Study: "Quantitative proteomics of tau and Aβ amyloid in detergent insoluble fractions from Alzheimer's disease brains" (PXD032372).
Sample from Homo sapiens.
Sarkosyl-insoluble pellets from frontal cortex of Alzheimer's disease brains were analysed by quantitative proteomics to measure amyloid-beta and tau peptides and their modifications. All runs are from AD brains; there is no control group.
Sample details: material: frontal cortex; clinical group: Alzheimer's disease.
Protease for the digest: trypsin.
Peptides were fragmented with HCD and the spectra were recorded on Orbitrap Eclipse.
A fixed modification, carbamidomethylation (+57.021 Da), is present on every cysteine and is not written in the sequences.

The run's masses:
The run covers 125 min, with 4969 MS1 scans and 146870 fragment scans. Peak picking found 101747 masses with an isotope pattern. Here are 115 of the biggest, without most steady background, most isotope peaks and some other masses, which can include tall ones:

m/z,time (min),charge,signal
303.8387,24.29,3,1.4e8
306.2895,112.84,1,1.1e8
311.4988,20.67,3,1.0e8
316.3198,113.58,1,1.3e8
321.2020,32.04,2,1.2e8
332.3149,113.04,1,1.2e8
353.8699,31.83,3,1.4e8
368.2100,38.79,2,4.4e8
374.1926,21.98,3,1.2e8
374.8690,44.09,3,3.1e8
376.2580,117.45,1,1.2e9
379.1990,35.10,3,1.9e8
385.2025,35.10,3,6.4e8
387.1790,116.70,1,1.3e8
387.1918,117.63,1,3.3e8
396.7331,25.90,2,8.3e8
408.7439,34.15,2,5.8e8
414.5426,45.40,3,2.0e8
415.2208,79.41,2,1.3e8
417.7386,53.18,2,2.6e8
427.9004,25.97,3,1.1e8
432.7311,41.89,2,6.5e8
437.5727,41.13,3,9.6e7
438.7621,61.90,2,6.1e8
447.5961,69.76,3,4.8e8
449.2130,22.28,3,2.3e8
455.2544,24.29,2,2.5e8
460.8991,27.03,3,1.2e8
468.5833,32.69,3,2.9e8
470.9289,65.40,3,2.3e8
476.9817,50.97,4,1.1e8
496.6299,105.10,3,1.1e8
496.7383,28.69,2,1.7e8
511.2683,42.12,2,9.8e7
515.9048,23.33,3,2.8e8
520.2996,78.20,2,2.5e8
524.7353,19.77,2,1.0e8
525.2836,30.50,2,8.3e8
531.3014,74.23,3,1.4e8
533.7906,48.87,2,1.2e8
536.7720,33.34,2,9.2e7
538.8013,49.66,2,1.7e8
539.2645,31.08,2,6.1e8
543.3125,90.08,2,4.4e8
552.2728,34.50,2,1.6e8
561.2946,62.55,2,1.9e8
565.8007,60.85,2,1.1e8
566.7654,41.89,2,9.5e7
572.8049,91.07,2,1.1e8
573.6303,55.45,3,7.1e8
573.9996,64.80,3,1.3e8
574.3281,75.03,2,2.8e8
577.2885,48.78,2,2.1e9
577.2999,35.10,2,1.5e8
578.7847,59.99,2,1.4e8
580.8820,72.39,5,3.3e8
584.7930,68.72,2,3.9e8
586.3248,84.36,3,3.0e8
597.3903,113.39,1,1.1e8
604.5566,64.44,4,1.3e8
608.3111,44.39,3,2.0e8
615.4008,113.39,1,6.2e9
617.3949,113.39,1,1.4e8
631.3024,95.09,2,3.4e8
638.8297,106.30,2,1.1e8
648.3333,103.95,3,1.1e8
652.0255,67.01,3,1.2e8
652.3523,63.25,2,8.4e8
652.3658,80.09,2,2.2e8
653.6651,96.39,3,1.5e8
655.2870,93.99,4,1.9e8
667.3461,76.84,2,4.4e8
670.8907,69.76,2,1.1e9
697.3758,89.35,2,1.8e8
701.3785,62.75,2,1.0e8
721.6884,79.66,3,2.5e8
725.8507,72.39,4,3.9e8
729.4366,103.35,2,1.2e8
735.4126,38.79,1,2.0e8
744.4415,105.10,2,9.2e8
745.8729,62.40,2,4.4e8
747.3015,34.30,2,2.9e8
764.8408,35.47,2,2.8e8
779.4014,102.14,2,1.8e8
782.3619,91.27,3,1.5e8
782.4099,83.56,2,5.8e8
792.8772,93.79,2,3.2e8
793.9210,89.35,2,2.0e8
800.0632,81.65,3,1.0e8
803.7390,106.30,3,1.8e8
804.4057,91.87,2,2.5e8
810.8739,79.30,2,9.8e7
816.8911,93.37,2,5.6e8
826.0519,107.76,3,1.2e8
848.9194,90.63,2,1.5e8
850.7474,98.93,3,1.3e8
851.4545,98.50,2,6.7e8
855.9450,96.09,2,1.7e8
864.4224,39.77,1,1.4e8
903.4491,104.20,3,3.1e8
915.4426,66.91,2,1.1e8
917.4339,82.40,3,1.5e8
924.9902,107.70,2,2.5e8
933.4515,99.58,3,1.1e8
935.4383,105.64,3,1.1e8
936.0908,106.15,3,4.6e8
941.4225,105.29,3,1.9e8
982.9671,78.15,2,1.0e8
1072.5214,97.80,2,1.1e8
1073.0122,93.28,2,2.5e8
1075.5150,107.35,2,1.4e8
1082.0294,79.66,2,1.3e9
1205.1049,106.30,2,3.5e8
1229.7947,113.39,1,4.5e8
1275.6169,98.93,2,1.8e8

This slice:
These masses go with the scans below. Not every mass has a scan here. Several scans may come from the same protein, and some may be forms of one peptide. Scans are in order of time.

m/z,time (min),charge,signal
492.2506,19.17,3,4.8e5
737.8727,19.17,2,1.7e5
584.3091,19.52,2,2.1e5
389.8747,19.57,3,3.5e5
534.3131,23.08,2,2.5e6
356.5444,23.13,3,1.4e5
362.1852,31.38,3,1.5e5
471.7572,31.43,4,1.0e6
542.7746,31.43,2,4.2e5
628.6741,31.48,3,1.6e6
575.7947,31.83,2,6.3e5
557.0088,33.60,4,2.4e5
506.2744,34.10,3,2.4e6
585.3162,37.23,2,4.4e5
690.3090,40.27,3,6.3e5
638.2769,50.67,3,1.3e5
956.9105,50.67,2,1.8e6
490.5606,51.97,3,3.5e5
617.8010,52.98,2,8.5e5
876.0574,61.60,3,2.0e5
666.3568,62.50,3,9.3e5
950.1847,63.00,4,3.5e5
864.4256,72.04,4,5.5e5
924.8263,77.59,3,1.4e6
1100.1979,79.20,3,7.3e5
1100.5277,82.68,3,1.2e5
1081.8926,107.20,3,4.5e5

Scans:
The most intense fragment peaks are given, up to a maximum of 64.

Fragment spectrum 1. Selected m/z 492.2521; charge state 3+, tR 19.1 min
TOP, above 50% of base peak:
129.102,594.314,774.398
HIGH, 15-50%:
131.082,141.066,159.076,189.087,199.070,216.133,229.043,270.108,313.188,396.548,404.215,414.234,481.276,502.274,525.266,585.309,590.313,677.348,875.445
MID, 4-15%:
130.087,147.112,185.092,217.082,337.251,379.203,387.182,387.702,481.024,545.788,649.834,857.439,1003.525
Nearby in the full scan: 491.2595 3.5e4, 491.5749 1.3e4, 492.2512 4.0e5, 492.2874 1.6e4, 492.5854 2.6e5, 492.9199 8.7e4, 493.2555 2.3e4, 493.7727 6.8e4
Annotation: y1 +K (147.112), y3 +QE (404.215), y5 +SV (590.313), y6 +S (677.348), y7 +P (774.398), y7^2+ (387.702), y8 +T (875.445), y9^2+ +K (502.274), y10^2+ +S (545.788), y11^2+ +P (594.314), y11^3+ (396.548), b2 +AS (159.076), y1-18 (129.102), y1-17 (130.087), y3-17 (387.182), y8-18 (857.439), y11-18^2+ (585.309), y12-18^2+ (649.834), b2-18 (141.066), b3-18 (270.108), a2 (131.082), int(PS) (185.092), int(SE-28) (189.087), int(SE-18) (199.070), int(SK) (216.133), int(SE) (217.082), int(PSK) (313.188), int(PSKT) (414.234)
Top hit: ASEPSKTPSSVQEK
Certainty: 99%
From: Protein bassoon (BSN, Q9UPA5)

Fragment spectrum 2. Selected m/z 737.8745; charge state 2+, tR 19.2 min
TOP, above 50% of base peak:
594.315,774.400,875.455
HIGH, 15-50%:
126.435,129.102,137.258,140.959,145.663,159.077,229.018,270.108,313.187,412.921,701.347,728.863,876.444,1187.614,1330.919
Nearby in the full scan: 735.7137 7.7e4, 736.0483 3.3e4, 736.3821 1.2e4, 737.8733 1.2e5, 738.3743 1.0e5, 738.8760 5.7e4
The same neutral mass as scan 1, in a different charge state and at about the same time. The peaks in common include that scan's b2, y7, y8 and y11^2+.
Annotation: y7 (774.400), y8 +T (875.455), y11 +PSK (1187.614), y11^2+ (594.315), b2 +AS (159.077), b7 (701.347), y1-18 (129.102), b3-18 (270.108), precursor-18^2+ (728.863), int(PSK) (313.187)
Top hit: ASEPSKTPSSVQEK
Certainty: 90%
From: Protein bassoon (BSN, Q9UPA5)

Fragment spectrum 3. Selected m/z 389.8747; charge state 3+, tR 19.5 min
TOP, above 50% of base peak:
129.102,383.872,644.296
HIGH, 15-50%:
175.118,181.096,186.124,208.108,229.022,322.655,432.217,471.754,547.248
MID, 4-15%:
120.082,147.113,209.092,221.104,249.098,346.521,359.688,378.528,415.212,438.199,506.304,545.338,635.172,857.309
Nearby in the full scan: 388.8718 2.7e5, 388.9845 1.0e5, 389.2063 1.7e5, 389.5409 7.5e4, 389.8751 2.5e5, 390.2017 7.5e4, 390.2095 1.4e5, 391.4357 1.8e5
Annotation: y1 +R (175.118), y3 +QE (432.217), y4 +D (547.248), y5 +P (644.296), y5^2+ (322.655), y7^2+ +GK (415.212), y8^2+ +L (471.754), b2-18 (208.108), b2-17 (209.092), b5-18 (506.304), precursor-18^3+ (383.872), int(GK) (186.124)
Top hit: QPLGKPDQER
Certainty: 99%
From: Protein bassoon (BSN, Q9UPA5)

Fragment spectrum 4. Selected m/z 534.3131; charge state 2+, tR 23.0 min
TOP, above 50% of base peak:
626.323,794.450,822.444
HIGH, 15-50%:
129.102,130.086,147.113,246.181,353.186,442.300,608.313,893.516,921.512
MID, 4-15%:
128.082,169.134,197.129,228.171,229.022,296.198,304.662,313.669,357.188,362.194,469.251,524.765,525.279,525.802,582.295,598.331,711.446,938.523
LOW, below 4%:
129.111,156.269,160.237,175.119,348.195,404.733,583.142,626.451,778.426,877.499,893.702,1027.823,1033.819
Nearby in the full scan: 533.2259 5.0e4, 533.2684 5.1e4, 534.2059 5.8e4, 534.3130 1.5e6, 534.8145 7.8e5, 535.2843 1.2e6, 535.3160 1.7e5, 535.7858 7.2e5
Annotation: y1 +K (147.113), y2 +V (246.181), y4 +PV (442.300), y7 +PAT (711.446), b3 +RAE (357.188), b5 +PA (525.279), b6 +T (626.323), b6^2+ (313.669), b7^2+ +P (362.194), b8 +V (822.444), b9 +V (921.512), y1-18 (129.102), y1-17 (130.086), y2-18 (228.171), y9-18 (893.516), b6-18 (608.313), b6-18^2+ (304.662), b7-18^2+ (353.186), a1 (129.111), a6 (598.331), a8 (794.450), precursor-17^2+ (525.802), int(PV-28) (169.134), int(PV) (197.129), int(PVV) (296.198)
Top hit: RAEPATPVVK
Certainty: 99%
From: Protein bassoon (BSN, Q9UPA5)

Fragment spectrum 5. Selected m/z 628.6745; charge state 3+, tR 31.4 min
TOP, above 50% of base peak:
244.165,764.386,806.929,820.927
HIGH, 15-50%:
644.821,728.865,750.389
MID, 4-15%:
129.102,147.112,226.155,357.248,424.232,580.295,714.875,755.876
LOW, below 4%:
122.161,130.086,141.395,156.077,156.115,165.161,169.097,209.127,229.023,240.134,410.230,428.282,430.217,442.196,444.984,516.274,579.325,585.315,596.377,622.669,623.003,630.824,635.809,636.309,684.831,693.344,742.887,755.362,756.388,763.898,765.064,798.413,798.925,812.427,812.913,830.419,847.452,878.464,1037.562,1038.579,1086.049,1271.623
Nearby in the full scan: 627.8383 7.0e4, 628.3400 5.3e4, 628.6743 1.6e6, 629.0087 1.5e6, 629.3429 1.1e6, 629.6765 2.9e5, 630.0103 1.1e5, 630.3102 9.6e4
Annotation: y1 +K (147.112), y2 +P (244.165), y3 +L (357.248), y4 +A (428.282), y6 +PA (596.377), y10 (1037.562), b8 (847.452), b8^2+ (424.232), b10^2+ +PS (516.274), b11^2+ +Q (580.295), b12^2+ +E (644.821), b13^2+ +P (693.344), b14^2+ +A (728.865), b15^2+ +A (764.386), b16^2+ +L (820.927), y1-18 (129.102), y1-17 (130.086), y2-18 (226.155), y14-17^2+ (750.389), b8-17 (830.419), b12-17 (1271.623), b12-18^2+ (635.809), b12-17^2+ (636.309), b13-17^2+ (684.831), b15-17^2+ (755.876), precursor-18^3+ (622.669), precursor-17^3+ (623.003), int(PA) (169.097), int(PAA) (240.134)
Top hit: GGPRPRPEPSQEPAALPK
Certainty: 99%
From: Protein bassoon (BSN, Q9UPA5)

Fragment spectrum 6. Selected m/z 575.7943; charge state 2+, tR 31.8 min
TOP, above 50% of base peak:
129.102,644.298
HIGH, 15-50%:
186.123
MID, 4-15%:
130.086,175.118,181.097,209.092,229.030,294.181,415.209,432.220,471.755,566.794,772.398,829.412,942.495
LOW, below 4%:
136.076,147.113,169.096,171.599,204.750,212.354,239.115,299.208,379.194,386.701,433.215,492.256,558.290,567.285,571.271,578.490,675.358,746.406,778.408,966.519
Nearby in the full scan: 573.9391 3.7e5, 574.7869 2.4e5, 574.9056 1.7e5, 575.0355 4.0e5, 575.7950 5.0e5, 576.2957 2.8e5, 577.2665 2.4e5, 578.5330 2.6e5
Relative to scan 3, this peptide measures about 17.03 Da lighter. The peaks in common include scan 3's y1, y3, y5, y7^2+ and y8^2+.
Annotation: y1 +R (175.118), y3 +QE (432.220), y5 +PD (644.298), y6 +K (772.398), y6^2+ (386.701), y7 +G (829.412), y7^2+ (415.209), y8 +L (942.495), y8^2+ (471.755), b2 +[-17.0265]-QP (209.092), b4 +LG (379.194), a2 (181.097), a3 (294.181), precursor-18^2+ (566.794), precursor-17^2+ (567.285), int(GK) (186.123), int(LGK) (299.208)
Top hit: [-17.0265]-QPLGKPDQER
Certainty: 99%
From: Protein bassoon (BSN, Q9UPA5)

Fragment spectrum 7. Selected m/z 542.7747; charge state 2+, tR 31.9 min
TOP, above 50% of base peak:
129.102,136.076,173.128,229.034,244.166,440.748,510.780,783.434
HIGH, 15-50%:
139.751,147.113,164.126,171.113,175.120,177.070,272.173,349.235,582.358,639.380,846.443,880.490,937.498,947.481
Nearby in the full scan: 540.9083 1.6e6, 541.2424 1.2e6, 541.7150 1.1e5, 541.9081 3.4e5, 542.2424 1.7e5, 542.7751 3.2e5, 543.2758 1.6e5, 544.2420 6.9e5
Annotation: y1 +K (147.113), y2 +P (244.166), y6 (582.358), y7 +G (639.380), y9 +GS (783.434), y10 +P (880.490), y10^2+ (440.748), y11 +G (937.498), y1-18 (129.102), a2 (177.070), precursor-64^2+ (510.780)
Top hit: M[+15.9949]GPGSGPGALPK
Certainty: 99%
From: Protein bassoon (BSN, Q9UPA5)

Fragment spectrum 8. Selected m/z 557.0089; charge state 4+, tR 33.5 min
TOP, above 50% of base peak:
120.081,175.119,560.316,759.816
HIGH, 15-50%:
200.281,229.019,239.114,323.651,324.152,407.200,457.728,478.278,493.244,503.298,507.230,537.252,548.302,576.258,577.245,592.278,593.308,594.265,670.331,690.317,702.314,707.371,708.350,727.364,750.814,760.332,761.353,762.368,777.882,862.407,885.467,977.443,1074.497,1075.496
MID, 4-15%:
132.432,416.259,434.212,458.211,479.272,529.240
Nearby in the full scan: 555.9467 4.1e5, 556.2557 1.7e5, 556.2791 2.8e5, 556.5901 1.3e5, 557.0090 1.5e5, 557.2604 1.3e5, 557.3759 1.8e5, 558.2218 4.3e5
Annotation: y1 +R (175.119), y3 +QL (416.259), y4 +S (503.298), y5 +G (560.316), y6 +F (707.371), y18^3+ (690.317), b6^2+ (407.200), b7^2+ +T (457.728), b8^2+ +A (493.244), b12^2+ (702.314), b13^2+ +D (759.816), b10-18^2+ (592.278), b13-18^2+ (750.814), imm(F) (120.081)
Top hit: RREQQDTAESSDDFGSQLR
Certainty: 99%
From: Protein bassoon (BSN, Q9UPA5)

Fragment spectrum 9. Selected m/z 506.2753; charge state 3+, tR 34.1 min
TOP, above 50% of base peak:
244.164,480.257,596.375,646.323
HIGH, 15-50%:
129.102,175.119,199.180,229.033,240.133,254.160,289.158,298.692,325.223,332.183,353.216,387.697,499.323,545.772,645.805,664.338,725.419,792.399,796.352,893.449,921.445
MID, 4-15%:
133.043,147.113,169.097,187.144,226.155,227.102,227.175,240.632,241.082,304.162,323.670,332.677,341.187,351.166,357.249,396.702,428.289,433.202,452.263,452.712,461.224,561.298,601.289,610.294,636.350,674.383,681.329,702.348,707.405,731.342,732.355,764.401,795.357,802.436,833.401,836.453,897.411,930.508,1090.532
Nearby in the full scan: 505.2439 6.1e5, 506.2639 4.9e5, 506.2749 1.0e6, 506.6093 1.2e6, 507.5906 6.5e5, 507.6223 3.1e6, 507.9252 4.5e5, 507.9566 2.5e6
Compared with scan 5, the neutral mass is about 367.20 Da lighter. Recurring here: that scan's y1, y2, y3, y4 and y6. Shifted by that mass, divided by the ion's charge: scan 5's b8 to 480.257 (b4 here), b8^2+ to 240.632 (b4^2+ here), b10^2+ to 332.677 (b6^2+ here), b11^2+ to 396.702 (b7^2+ here), b12^2+ to 461.224 (b8^2+ here).
Annotation: y1 +K (147.113), y2 +P (244.164), y3 +L (357.249), y4 +A (428.289), y5 +A (499.323), y6 +P (596.375), y6^2+ (298.692), y7 +E (725.419), b2 +PR (254.160), b4 +PE (480.257), b4^2+ (240.632), b5^2+ +P (289.158), b6 +S (664.338), b6^2+ (332.677), b7 +Q (792.399), b7^2+ (396.702), b8 +E (921.445), b8^2+ (461.224), y1-18 (129.102), y2-18 (226.155), y7-18 (707.405), y8-17 (836.453), b6-18 (646.323), b6-18^2+ (323.670), b7-18^2+ (387.697), b8-17^2+ (452.712), a4 (452.263), a6 (636.350), a7 (764.401), a8 (893.449), int(PA) (169.097), int(PE) (227.102), int(PAA) (240.133), int(PAAL) (353.216)
Top hit: PRPEPSQEPAALPK
Certainty: 99%
From: Protein bassoon (BSN, Q9UPA5)

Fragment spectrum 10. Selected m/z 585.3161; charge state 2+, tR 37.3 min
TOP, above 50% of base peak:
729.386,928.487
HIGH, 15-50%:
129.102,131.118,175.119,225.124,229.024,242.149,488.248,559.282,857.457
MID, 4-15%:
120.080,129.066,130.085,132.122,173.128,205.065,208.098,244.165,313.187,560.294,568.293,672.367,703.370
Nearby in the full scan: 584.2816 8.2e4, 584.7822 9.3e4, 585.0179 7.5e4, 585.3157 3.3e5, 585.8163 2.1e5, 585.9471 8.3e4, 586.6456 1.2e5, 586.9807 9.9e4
Annotation: y1 +R (175.119), y4 +PSE (488.248), y5 +A (559.282), y6 +L (672.367), y7 +G (729.386), y8 +Q (857.457), y9 +A (928.487), b2 +LQ (242.149), b3 +A (313.187), b2-17 (225.124)
Top hit: LQAQGLAPSER
Certainty: 99%
From: Protein bassoon (BSN, Q9UPA5)

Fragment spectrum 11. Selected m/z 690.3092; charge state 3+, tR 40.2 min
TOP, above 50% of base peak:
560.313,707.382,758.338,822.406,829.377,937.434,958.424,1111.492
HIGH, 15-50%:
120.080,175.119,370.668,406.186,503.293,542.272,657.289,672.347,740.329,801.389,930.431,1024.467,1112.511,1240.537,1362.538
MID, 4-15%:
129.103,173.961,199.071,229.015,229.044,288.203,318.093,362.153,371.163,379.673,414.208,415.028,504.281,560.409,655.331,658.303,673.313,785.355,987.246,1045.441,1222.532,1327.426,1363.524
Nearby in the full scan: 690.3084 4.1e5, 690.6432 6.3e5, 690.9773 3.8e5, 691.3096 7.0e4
Relative to scan 8, this peptide measures about 156.10 Da lighter. The peaks in common include scan 8's y1, y4, y5 and y6. Moved by the same mass, divided by the ion's charge: that scan's b7^2+ to 379.673 (b6^2+ here).
Annotation: y1 +R (175.119), y2 +L (288.203), y4 +SQ (503.293), y5 +G (560.313), y6 +F (707.382), y7 +D (822.406), y8 +D (937.434), y9 +S (1024.467), y10 +S (1111.492), y11 +E (1240.537), b3 +REQ (414.208), b4 +Q (542.272), b5 +D (657.289), b6 +T (758.338), b6^2+ (379.673), b7 +A (829.377), b8 +E (958.424), b9 +S (1045.441), b12 +SDD (1362.538), y11-18 (1222.532), b6-18 (740.329), b6-18^2+ (370.668), b6-17^2+ (371.163), b7-18^2+ (406.186), int(SDD) (318.093), imm(F) (120.080)
Top hit: REQQDTAESSDDFGSQLR
Certainty: 99%
From: Protein bassoon (BSN, Q9UPA5)

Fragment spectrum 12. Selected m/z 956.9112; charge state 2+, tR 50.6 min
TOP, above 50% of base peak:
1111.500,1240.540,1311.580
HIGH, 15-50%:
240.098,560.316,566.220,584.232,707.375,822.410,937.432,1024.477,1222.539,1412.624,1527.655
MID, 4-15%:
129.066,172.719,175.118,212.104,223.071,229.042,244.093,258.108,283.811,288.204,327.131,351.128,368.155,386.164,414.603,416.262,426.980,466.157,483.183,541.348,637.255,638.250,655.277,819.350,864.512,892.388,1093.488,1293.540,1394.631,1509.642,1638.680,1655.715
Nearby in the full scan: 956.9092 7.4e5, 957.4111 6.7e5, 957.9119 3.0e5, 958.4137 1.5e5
Against scan 11, the neutral mass is about 156.10 Da lighter. Shared peaks include that scan's y2, y5, y6, y7, y8, y9, y10 and y11. Shifted by that mass: scan 11's b3 to 258.108 (b2 here), b4 to 386.164 (b3 here).
Annotation: y1 +R (175.118), y2 +L (288.204), y3 +Q (416.262), y5 +GS (560.316), y6 +F (707.375), y7 +D (822.410), y8 +D (937.432), y9 +S (1024.477), y10 +S (1111.500), y11 +E (1240.540), y12 +A (1311.580), y13 +T (1412.624), y14 +D (1527.655), y15 +Q (1655.715), y16^2+ +Q (892.388), b2 +EQ (258.108), b3 +Q (386.164), y10-18 (1093.488), y11-18 (1222.539), y13-18 (1394.631), y14-18 (1509.642), y15-17 (1638.680), y15-18^2+ (819.350), b2-18 (240.098), b3-18 (368.155), b4-18 (483.183), b5-18 (584.232), int(QD) (244.093)
Top hit: EQQDTAESSDDFGSQLR
Certainty: 99%
From: Protein bassoon (BSN, Q9UPA5)

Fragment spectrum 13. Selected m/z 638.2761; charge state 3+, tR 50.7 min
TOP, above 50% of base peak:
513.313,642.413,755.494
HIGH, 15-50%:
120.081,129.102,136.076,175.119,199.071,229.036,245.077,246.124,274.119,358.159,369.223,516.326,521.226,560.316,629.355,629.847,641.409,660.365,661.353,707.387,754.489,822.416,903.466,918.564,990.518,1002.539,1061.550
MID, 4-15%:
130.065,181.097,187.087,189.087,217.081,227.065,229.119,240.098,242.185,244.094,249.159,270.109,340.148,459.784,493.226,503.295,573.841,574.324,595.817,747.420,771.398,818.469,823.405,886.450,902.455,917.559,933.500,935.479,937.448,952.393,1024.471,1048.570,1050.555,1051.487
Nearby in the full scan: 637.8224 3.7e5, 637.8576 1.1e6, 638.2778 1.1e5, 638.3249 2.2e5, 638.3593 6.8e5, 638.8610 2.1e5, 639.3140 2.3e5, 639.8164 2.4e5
The same neutral mass as scan 12, in a different charge state and at about the same time. The peaks in common include scan 12's y1, y5, y6, y7, y8 and y9.
Annotation: y1 +R (175.119), y4 +SQL (503.295), y5 +G (560.316), y6 +F (707.387), y7 +D (822.416), y8 +D (937.448), y9 +S (1024.471), b2-18 (240.098), imm(F) (120.081)
Top hit: EQQDTAESSDDFGSQLR
Certainty: 90%
From: Protein bassoon (BSN, Q9UPA5)
Probably mixed in: EDLYLKPIQR [z=2] - b2 (245.077), b3 (358.159), y4 (513.313), b4 (521.226), y5 (641.409), y7 (917.559)

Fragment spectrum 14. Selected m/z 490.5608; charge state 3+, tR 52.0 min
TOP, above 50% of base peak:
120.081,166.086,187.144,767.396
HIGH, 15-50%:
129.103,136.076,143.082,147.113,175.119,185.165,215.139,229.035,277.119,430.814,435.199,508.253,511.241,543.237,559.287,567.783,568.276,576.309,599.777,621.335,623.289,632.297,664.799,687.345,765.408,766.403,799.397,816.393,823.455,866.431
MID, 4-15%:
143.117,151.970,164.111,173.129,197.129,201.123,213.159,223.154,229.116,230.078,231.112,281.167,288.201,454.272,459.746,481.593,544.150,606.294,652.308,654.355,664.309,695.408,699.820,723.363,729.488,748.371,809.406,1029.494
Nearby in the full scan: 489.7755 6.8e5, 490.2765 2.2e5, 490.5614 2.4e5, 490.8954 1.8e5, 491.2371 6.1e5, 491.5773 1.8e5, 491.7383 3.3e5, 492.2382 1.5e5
Annotation: y1 +R (175.119), y6^2+ (435.199), y8^2+ +TD (543.237), y9^2+ +L (599.777), y10^2+ +E (664.309), y11^2+ +A (699.820), b2 +AA (143.082), y8-64^2+ (511.241), y9-64^2+ (567.783), imm(F) (120.081)
Top hit: AAELTDEDFM[+15.9949]RR
Certainty: 99%
From: Protein bassoon (BSN, Q9UPA5)

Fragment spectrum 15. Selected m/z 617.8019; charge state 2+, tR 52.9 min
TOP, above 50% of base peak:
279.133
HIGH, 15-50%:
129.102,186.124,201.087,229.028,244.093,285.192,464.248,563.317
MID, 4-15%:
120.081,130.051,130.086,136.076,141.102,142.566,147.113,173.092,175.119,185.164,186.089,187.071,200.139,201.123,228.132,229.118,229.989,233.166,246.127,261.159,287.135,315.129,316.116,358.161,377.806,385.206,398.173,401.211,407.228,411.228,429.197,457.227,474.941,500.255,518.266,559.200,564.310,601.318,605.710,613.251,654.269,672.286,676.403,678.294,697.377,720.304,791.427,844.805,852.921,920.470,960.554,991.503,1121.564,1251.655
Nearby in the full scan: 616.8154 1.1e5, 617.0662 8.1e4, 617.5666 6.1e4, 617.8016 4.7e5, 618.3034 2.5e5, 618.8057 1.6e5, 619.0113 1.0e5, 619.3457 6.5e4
Annotation: y2 +PY (279.133), y3 +K (407.228), y4 +G (464.248), y5 +V (563.317), y6 +L (676.403), y7 +D (791.427), y8 +E (920.470), y9 +A (991.503), b3 +GGE (244.093), b4 +A (315.129), b6 +ED (559.200), b7 +L (672.286), b7-18 (654.269), a4 (287.135), int(EA-28) (173.092), int(GK) (186.124), int(GE) (187.071), int(EA) (201.087), int(DL-28) (201.123), int(DL) (229.118), int(VGK) (285.192), int(AED) (316.116), int(EDL) (358.161), int(DLVG) (385.206), int(AEDL) (429.197), int(EDLV) (457.227), imm(Y) (136.076)
Top hit: GGEAEDLVGKPY
Certainty: 99%
From: Protein bassoon (BSN, Q9UPA5)

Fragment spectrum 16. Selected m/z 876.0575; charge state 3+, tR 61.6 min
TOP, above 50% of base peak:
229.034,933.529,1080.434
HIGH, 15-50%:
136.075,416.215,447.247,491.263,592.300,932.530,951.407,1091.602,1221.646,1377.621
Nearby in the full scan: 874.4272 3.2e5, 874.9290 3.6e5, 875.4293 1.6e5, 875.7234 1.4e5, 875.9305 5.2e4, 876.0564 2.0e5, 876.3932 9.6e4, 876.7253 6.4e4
Annotation: y5 (491.263), y6 +T (592.300), y9 +EDD (951.407), y10 +E (1080.434)
Top hit: RQILEM[+15.9949]SAEEDNLEEDDTATSGR selected as M+1
Certainty: 60%
From: Protein bassoon (BSN, Q9UPA5), if the peptide is right

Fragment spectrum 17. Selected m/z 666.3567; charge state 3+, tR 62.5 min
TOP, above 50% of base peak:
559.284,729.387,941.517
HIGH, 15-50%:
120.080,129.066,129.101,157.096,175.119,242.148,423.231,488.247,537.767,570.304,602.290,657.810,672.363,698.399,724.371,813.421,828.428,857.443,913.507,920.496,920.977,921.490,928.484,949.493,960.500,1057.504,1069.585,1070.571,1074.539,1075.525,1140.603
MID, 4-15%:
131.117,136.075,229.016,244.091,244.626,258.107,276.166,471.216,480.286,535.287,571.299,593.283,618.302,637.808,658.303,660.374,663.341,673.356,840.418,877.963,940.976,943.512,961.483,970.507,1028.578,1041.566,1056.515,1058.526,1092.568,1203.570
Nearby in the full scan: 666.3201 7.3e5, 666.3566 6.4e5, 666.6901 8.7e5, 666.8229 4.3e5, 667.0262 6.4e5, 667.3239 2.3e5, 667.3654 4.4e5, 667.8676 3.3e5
Compared with scan 10, the neutral mass is about 827.43 Da heavier. The peaks in common include scan 10's y1, y4, y5, y6, y7, y8 and y9. Shifted by that mass: scan 10's b2 to 1069.585 (b10 here), b3 to 1140.603 (b11 here).
Annotation: y1 +R (175.119), y4 +PSE (488.247), y4^2+ (244.626), y5 +A (559.284), y6 +L (672.363), y7 +G (729.387), y8 +Q (857.443), y9 +A (928.484), y17^2+ (920.977), y18^2+ +G (949.493), b2 +VG (157.096), b6 (618.302), b8 +PL (828.428), b9 +L (941.517), b10 +Q (1069.585), b10^2+ (535.287), b11 +A (1140.603), b13^2+ +QG (663.341), y4-17 (471.216), y8-17 (840.418), y18-17^2+ (940.976), a2 (129.101), int(LQ) (242.148)
Top hit: VGSSMRPLLQAQGLAPSER
Certainty: 99%
From: Protein bassoon (BSN, Q9UPA5)

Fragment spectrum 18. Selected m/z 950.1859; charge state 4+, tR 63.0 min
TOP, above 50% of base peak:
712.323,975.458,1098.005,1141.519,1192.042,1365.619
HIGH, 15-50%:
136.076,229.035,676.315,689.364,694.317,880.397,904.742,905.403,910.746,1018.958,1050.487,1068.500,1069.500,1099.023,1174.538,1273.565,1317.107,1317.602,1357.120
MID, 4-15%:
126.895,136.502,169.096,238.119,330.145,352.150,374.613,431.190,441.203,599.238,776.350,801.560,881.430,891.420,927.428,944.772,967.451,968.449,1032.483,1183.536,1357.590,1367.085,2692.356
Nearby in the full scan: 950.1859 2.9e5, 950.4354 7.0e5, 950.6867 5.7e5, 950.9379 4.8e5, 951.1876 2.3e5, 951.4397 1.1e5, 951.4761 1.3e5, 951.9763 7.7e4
Annotation: y6 (689.364), y8 +SD (891.420), y14^2+ (776.350), y18^2+ (975.458), y19^2+ +S (1018.958), y20^2+ +T (1069.500), y21^2+ +G (1098.005), y22^2+ +S (1141.519), y23^2+ +T (1192.042), y24^2+ +Y (1273.565), y25^2+ +S (1317.107), y26^2+ +P (1365.619), y26^3+ (910.746), b6 (599.238), b7 +L (712.323), b10 +PAS (967.451), b11 +T (1068.500), y23-17^2+ (1183.536), y26-17^2+ (1357.120), b7-18 (694.317), b11-18 (1050.487), int(PA) (169.096), int(SYT) (352.150), imm(Y) (136.076), b10 iso1 (968.449), y25^2+ iso1 (1317.602)
Top hit: GEHSSTLPASTPSYTSGTSPTSLSSLEEDSDSSPSRR
Certainty: 90%
From: Protein bassoon (BSN, Q9UPA5)

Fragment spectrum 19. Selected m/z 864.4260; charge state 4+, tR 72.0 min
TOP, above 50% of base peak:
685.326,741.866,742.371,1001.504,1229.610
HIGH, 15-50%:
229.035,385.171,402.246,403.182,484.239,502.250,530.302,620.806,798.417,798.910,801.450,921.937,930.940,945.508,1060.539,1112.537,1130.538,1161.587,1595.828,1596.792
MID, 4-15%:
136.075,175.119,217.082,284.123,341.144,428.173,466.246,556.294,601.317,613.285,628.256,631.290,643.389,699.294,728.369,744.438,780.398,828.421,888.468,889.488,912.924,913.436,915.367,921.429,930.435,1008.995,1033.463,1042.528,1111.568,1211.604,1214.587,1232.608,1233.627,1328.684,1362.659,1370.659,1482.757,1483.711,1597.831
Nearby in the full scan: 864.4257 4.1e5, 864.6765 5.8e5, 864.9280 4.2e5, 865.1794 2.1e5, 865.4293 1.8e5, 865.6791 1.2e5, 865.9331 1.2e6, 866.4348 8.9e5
Annotation: y1 +R (175.119), y4 +GGL (402.246), y5 +Q (530.302), y6 +L (643.389), y7 +T (744.438), y8 +G (801.450), y10 +GS (945.508), y11 +D (1060.539), y12 +T (1161.587), y13 +A (1232.608), y20^2+ (930.435), b10 (1111.568), b10^2+ (556.294), b11^2+ +E (620.806), b12^2+ +E (685.326), b13 +L (1482.757), b13^2+ (741.866), b14 +L (1595.828), b14^2+ (798.417), y11-18 (1042.528), y20-18^2+ (921.429), y20-17^2+ (921.937), b5-17 (601.317), b9-17^2+ (466.246), int(TD) (217.082), int(PEG) (284.123), int(PEGG) (341.144), imm(Y) (136.075), b13^2+ iso1 (742.371), y20^2+ iso1 (930.940)
Top hit: RLPHNATTGYEELLPEGGSAEATDGSGTLQGGLR
Certainty: 90%
From: Protein bassoon (BSN, Q9UPA5)

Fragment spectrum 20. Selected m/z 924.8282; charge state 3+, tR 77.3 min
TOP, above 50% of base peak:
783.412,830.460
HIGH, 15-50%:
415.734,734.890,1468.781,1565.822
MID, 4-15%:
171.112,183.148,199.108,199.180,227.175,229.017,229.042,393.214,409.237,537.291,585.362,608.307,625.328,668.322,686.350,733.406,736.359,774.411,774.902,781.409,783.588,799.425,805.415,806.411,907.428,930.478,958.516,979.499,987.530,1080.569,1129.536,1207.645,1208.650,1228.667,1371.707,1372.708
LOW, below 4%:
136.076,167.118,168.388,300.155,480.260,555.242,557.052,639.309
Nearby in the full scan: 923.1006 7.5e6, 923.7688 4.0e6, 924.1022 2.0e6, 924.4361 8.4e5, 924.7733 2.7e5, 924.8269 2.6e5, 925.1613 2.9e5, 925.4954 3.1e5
Annotation: y3 +PHR (409.237), y4 +A (480.260), y5 +G (537.291), y7 +PV (733.406), y8 +P (830.460), y8^2+ (415.734), y9 +Q (958.516), y13 (1371.707), y13^2+ (686.350), y14 +P (1468.781), y14^2+ (734.890), y15 +P (1565.822), y15^2+ (783.412), y19^2+ (987.530), y21^2+ +GE (1080.569), b2 +LL (227.175), b8 (799.425), b12 (1207.645), y15-18^2+ (774.411), y15-17^2+ (774.902), y18-17^2+ (930.478), b8-18 (781.409), b10-18 (979.499), a2 (199.180), int(LG) (171.112), int(PT) (199.108), int(LEG) (300.155), int(PPPT) (393.214), int(PPPTSQ) (608.307), int(PPTSQQ) (639.309), b12 iso1 (1208.650), y13 iso1 (1372.708)
Top hit: LLEGSLGEPTPLPPPTSQQPPVGAPHR
Certainty: 90%
From: Protein bassoon (BSN, Q9UPA5)

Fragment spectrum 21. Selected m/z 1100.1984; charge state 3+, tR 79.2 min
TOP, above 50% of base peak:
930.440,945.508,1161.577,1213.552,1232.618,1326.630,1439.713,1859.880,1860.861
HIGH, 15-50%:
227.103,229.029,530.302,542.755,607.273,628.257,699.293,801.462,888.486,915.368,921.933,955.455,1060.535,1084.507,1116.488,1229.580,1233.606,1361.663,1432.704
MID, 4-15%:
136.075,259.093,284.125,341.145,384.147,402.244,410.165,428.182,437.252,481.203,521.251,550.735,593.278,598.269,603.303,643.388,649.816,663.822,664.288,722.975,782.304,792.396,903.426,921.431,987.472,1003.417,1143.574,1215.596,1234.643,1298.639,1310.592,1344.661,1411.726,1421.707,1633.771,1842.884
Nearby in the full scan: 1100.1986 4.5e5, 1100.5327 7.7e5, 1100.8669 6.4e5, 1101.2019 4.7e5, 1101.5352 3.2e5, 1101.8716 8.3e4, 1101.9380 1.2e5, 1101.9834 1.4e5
Relative to scan 19, this peptide measures about 156.10 Da lighter. The peaks in common include that scan's y5, y6, y8, y10, y11, y12, y13 and y20^2+. Moved by the same mass, divided by the ion's charge: scan 19's b10 to 955.455 (b9 here), b11^2+ to 542.755 (b10^2+ here), b12^2+ to 607.273 (b11^2+ here), b13 to 1326.630 (b12 here), b13^2+ to 663.822 (b12^2+ here).
Annotation: y4 (402.244), y5 +Q (530.302), y6 +L (643.388), y8 +GT (801.462), y9 +S (888.486), y10 +G (945.508), y11 +D (1060.535), y12 +T (1161.577), y13 +A (1232.618), y14 +E (1361.663), y15 +A (1432.704), y18 +GGS (1633.771), y20 +PE (1859.880), y20^2+ (930.440), b8 (792.396), b9 +Y (955.455), b10 +E (1084.507), b10^2+ (542.755), b11 +E (1213.552), b11^2+ (607.273), b12 +L (1326.630), b12^2+ (663.822), b13 +L (1439.713), y12-18 (1143.574), y13-17 (1215.596), y20-18^2+ (921.431), y20-17^2+ (921.933), b11-18^2+ (598.269), b13-18 (1421.707), a12 (1298.639), a13 (1411.726), int(PE) (227.103), int(EE) (259.093), int(PEG) (284.125), int(PEGG) (341.145), imm(Y) (136.075)
Top hit: LPHNATTGYEELLPEGGSAEATDGSGTLQGGLR
Certainty: 99%
From: Protein bassoon (BSN, Q9UPA5)

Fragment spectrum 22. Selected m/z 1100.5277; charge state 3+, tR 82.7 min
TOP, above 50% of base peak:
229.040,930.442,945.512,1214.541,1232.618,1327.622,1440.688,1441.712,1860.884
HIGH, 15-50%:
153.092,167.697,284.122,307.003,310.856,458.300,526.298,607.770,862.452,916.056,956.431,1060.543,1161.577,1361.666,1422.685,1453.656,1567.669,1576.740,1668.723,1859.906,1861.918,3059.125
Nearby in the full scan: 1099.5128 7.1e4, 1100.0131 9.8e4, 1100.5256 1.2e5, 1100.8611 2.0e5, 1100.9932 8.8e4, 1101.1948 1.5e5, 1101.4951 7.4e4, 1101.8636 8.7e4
Against scan 21, this peptide measures about 0.99 Da heavier. Recurring here: that scan's y10, y11, y12, y13, y14, y20 and y20^2+. Shifted by that mass, divided by the ion's charge: scan 21's b9 to 956.431, b11 to 1214.541, b11^2+ to 607.770, b12 to 1327.622, b13 to 1440.688.
Annotation: y10 (945.512), y11 +D (1060.543), y12 +T (1161.577), y13 +A (1232.618), y14 +E (1361.666), y17 +GSA (1576.740), y20 +PEG (1859.906), y20^2+ (930.442), b9 (956.431), b11 +EE (1214.541), b11^2+ (607.770), b12 +L (1327.622), b13 +L (1440.688), b13-18 (1422.685), int(PEG) (284.122)
Top hit: LPHN[+0.9840]ATTGYEELLPEGGSAEATDGSGTLQGGLR
Certainty: 75%
From: Protein bassoon (BSN, Q9UPA5), if the peptide is right

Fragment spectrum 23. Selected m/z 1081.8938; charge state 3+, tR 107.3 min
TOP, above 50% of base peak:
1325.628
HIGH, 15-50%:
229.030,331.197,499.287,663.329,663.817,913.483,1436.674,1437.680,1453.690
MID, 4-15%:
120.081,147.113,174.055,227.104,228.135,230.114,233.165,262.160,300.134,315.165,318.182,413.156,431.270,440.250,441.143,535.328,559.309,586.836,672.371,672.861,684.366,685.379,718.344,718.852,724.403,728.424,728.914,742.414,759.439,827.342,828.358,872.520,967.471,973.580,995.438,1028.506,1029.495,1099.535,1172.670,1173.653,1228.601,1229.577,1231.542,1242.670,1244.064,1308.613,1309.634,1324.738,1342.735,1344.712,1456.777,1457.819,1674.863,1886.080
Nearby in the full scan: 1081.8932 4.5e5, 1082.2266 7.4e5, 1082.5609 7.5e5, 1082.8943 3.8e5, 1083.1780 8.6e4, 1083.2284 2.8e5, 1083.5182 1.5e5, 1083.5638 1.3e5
Annotation: y1 +K (147.113), y3 +PS (331.197), y5 +PA (499.287), y7 +GQ (684.366), y9 +TQ (913.483), y10 +D (1028.506), y11 +A (1099.535), y12 +E (1228.601), y13 +P (1325.628), y13^2+ (663.329), y14 +Q (1453.690), b3 +LFG (318.182), b4 +L (431.270), b8 (759.439), b9 +L (872.520), b10 +T (973.580), b12 +QA (1172.670), y13-17 (1308.613), y14-17 (1436.674), y14-18^2+ (718.344), b13-17 (1242.670), b14-18 (1342.735), b15-17 (1456.777), b17-17 (1674.863), a2 (233.165), int(PE) (227.104), int(VQ) (228.135), int(TQ) (230.114), int(SVQ) (315.165), imm(F) (120.081), y14-18^2+ iso1 (718.852), y14-17 iso1 (1437.680)
Top hit: LFGLGASLLTQASTLMSVQPEADTQGQPAPSK
Certainty: 99%
From: Protein bassoon (BSN, Q9UPA5)

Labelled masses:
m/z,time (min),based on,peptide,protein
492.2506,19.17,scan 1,ASEPSKTPSSVQEK,BSN
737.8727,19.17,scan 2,ASEPSKTPSSVQEK,BSN
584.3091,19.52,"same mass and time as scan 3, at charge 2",QPLGKPDQER,BSN
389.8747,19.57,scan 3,QPLGKPDQER,BSN
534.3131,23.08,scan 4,RAEPATPVVK,BSN
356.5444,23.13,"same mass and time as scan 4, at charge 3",RAEPATPVVK,BSN
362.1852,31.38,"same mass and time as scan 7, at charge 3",M[+15.9949]GPGSGPGALPK,BSN
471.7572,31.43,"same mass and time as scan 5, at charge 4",GGPRPRPEPSQEPAALPK,BSN
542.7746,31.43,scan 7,M[+15.9949]GPGSGPGALPK,BSN
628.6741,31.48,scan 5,GGPRPRPEPSQEPAALPK,BSN
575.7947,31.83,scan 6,[-17.0265]-QPLGKPDQER,BSN
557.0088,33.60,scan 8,RREQQDTAESSDDFGSQLR,BSN
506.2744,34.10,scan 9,PRPEPSQEPAALPK,BSN
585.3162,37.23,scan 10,LQAQGLAPSER,BSN
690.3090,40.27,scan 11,REQQDTAESSDDFGSQLR,BSN
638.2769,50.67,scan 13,EQQDTAESSDDFGSQLR,BSN
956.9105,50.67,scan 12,EQQDTAESSDDFGSQLR,BSN
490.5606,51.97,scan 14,AAELTDEDFM[+15.9949]RR,BSN
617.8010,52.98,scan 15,GGEAEDLVGKPY,BSN
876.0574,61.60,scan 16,RQILEM[+15.9949]SAEEDNLEEDDTATSGR selected as M+1 (uncertain),"BSN, if the peptide is right"
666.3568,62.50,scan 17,VGSSMRPLLQAQGLAPSER,BSN
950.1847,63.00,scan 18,GEHSSTLPASTPSYTSGTSPTSLSSLEEDSDSSPSRR,BSN
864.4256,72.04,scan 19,RLPHNATTGYEELLPEGGSAEATDGSGTLQGGLR,BSN
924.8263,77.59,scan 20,LLEGSLGEPTPLPPPTSQQPPVGAPHR,BSN
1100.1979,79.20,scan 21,LPHNATTGYEELLPEGGSAEATDGSGTLQGGLR,BSN
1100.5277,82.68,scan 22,LPHN[+0.9840]ATTGYEELLPEGGSAEATDGSGTLQGGLR (uncertain),"BSN, if the peptide is right"
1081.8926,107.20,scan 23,LFGLGASLLTQASTLMSVQPEADTQGQPAPSK,BSN

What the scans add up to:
- Scans 1, 2, 3, 4, 5, 6, 7, 8, 9, 10, 11, 12, 13, 14, 15, 17, 18, 19, 20, 21 and 23: 18 peptides of Protein bassoon (BSN, Q9UPA5). These scans cover residues 256-265, 350-381, 420-431, 520-546, 595-608, 641-650, 658-669, 727-745, 793-811, 834-845, 877-894, 896-929 and 977-1013 of its 3926 residues. Scans 16 and 22 may belong here too.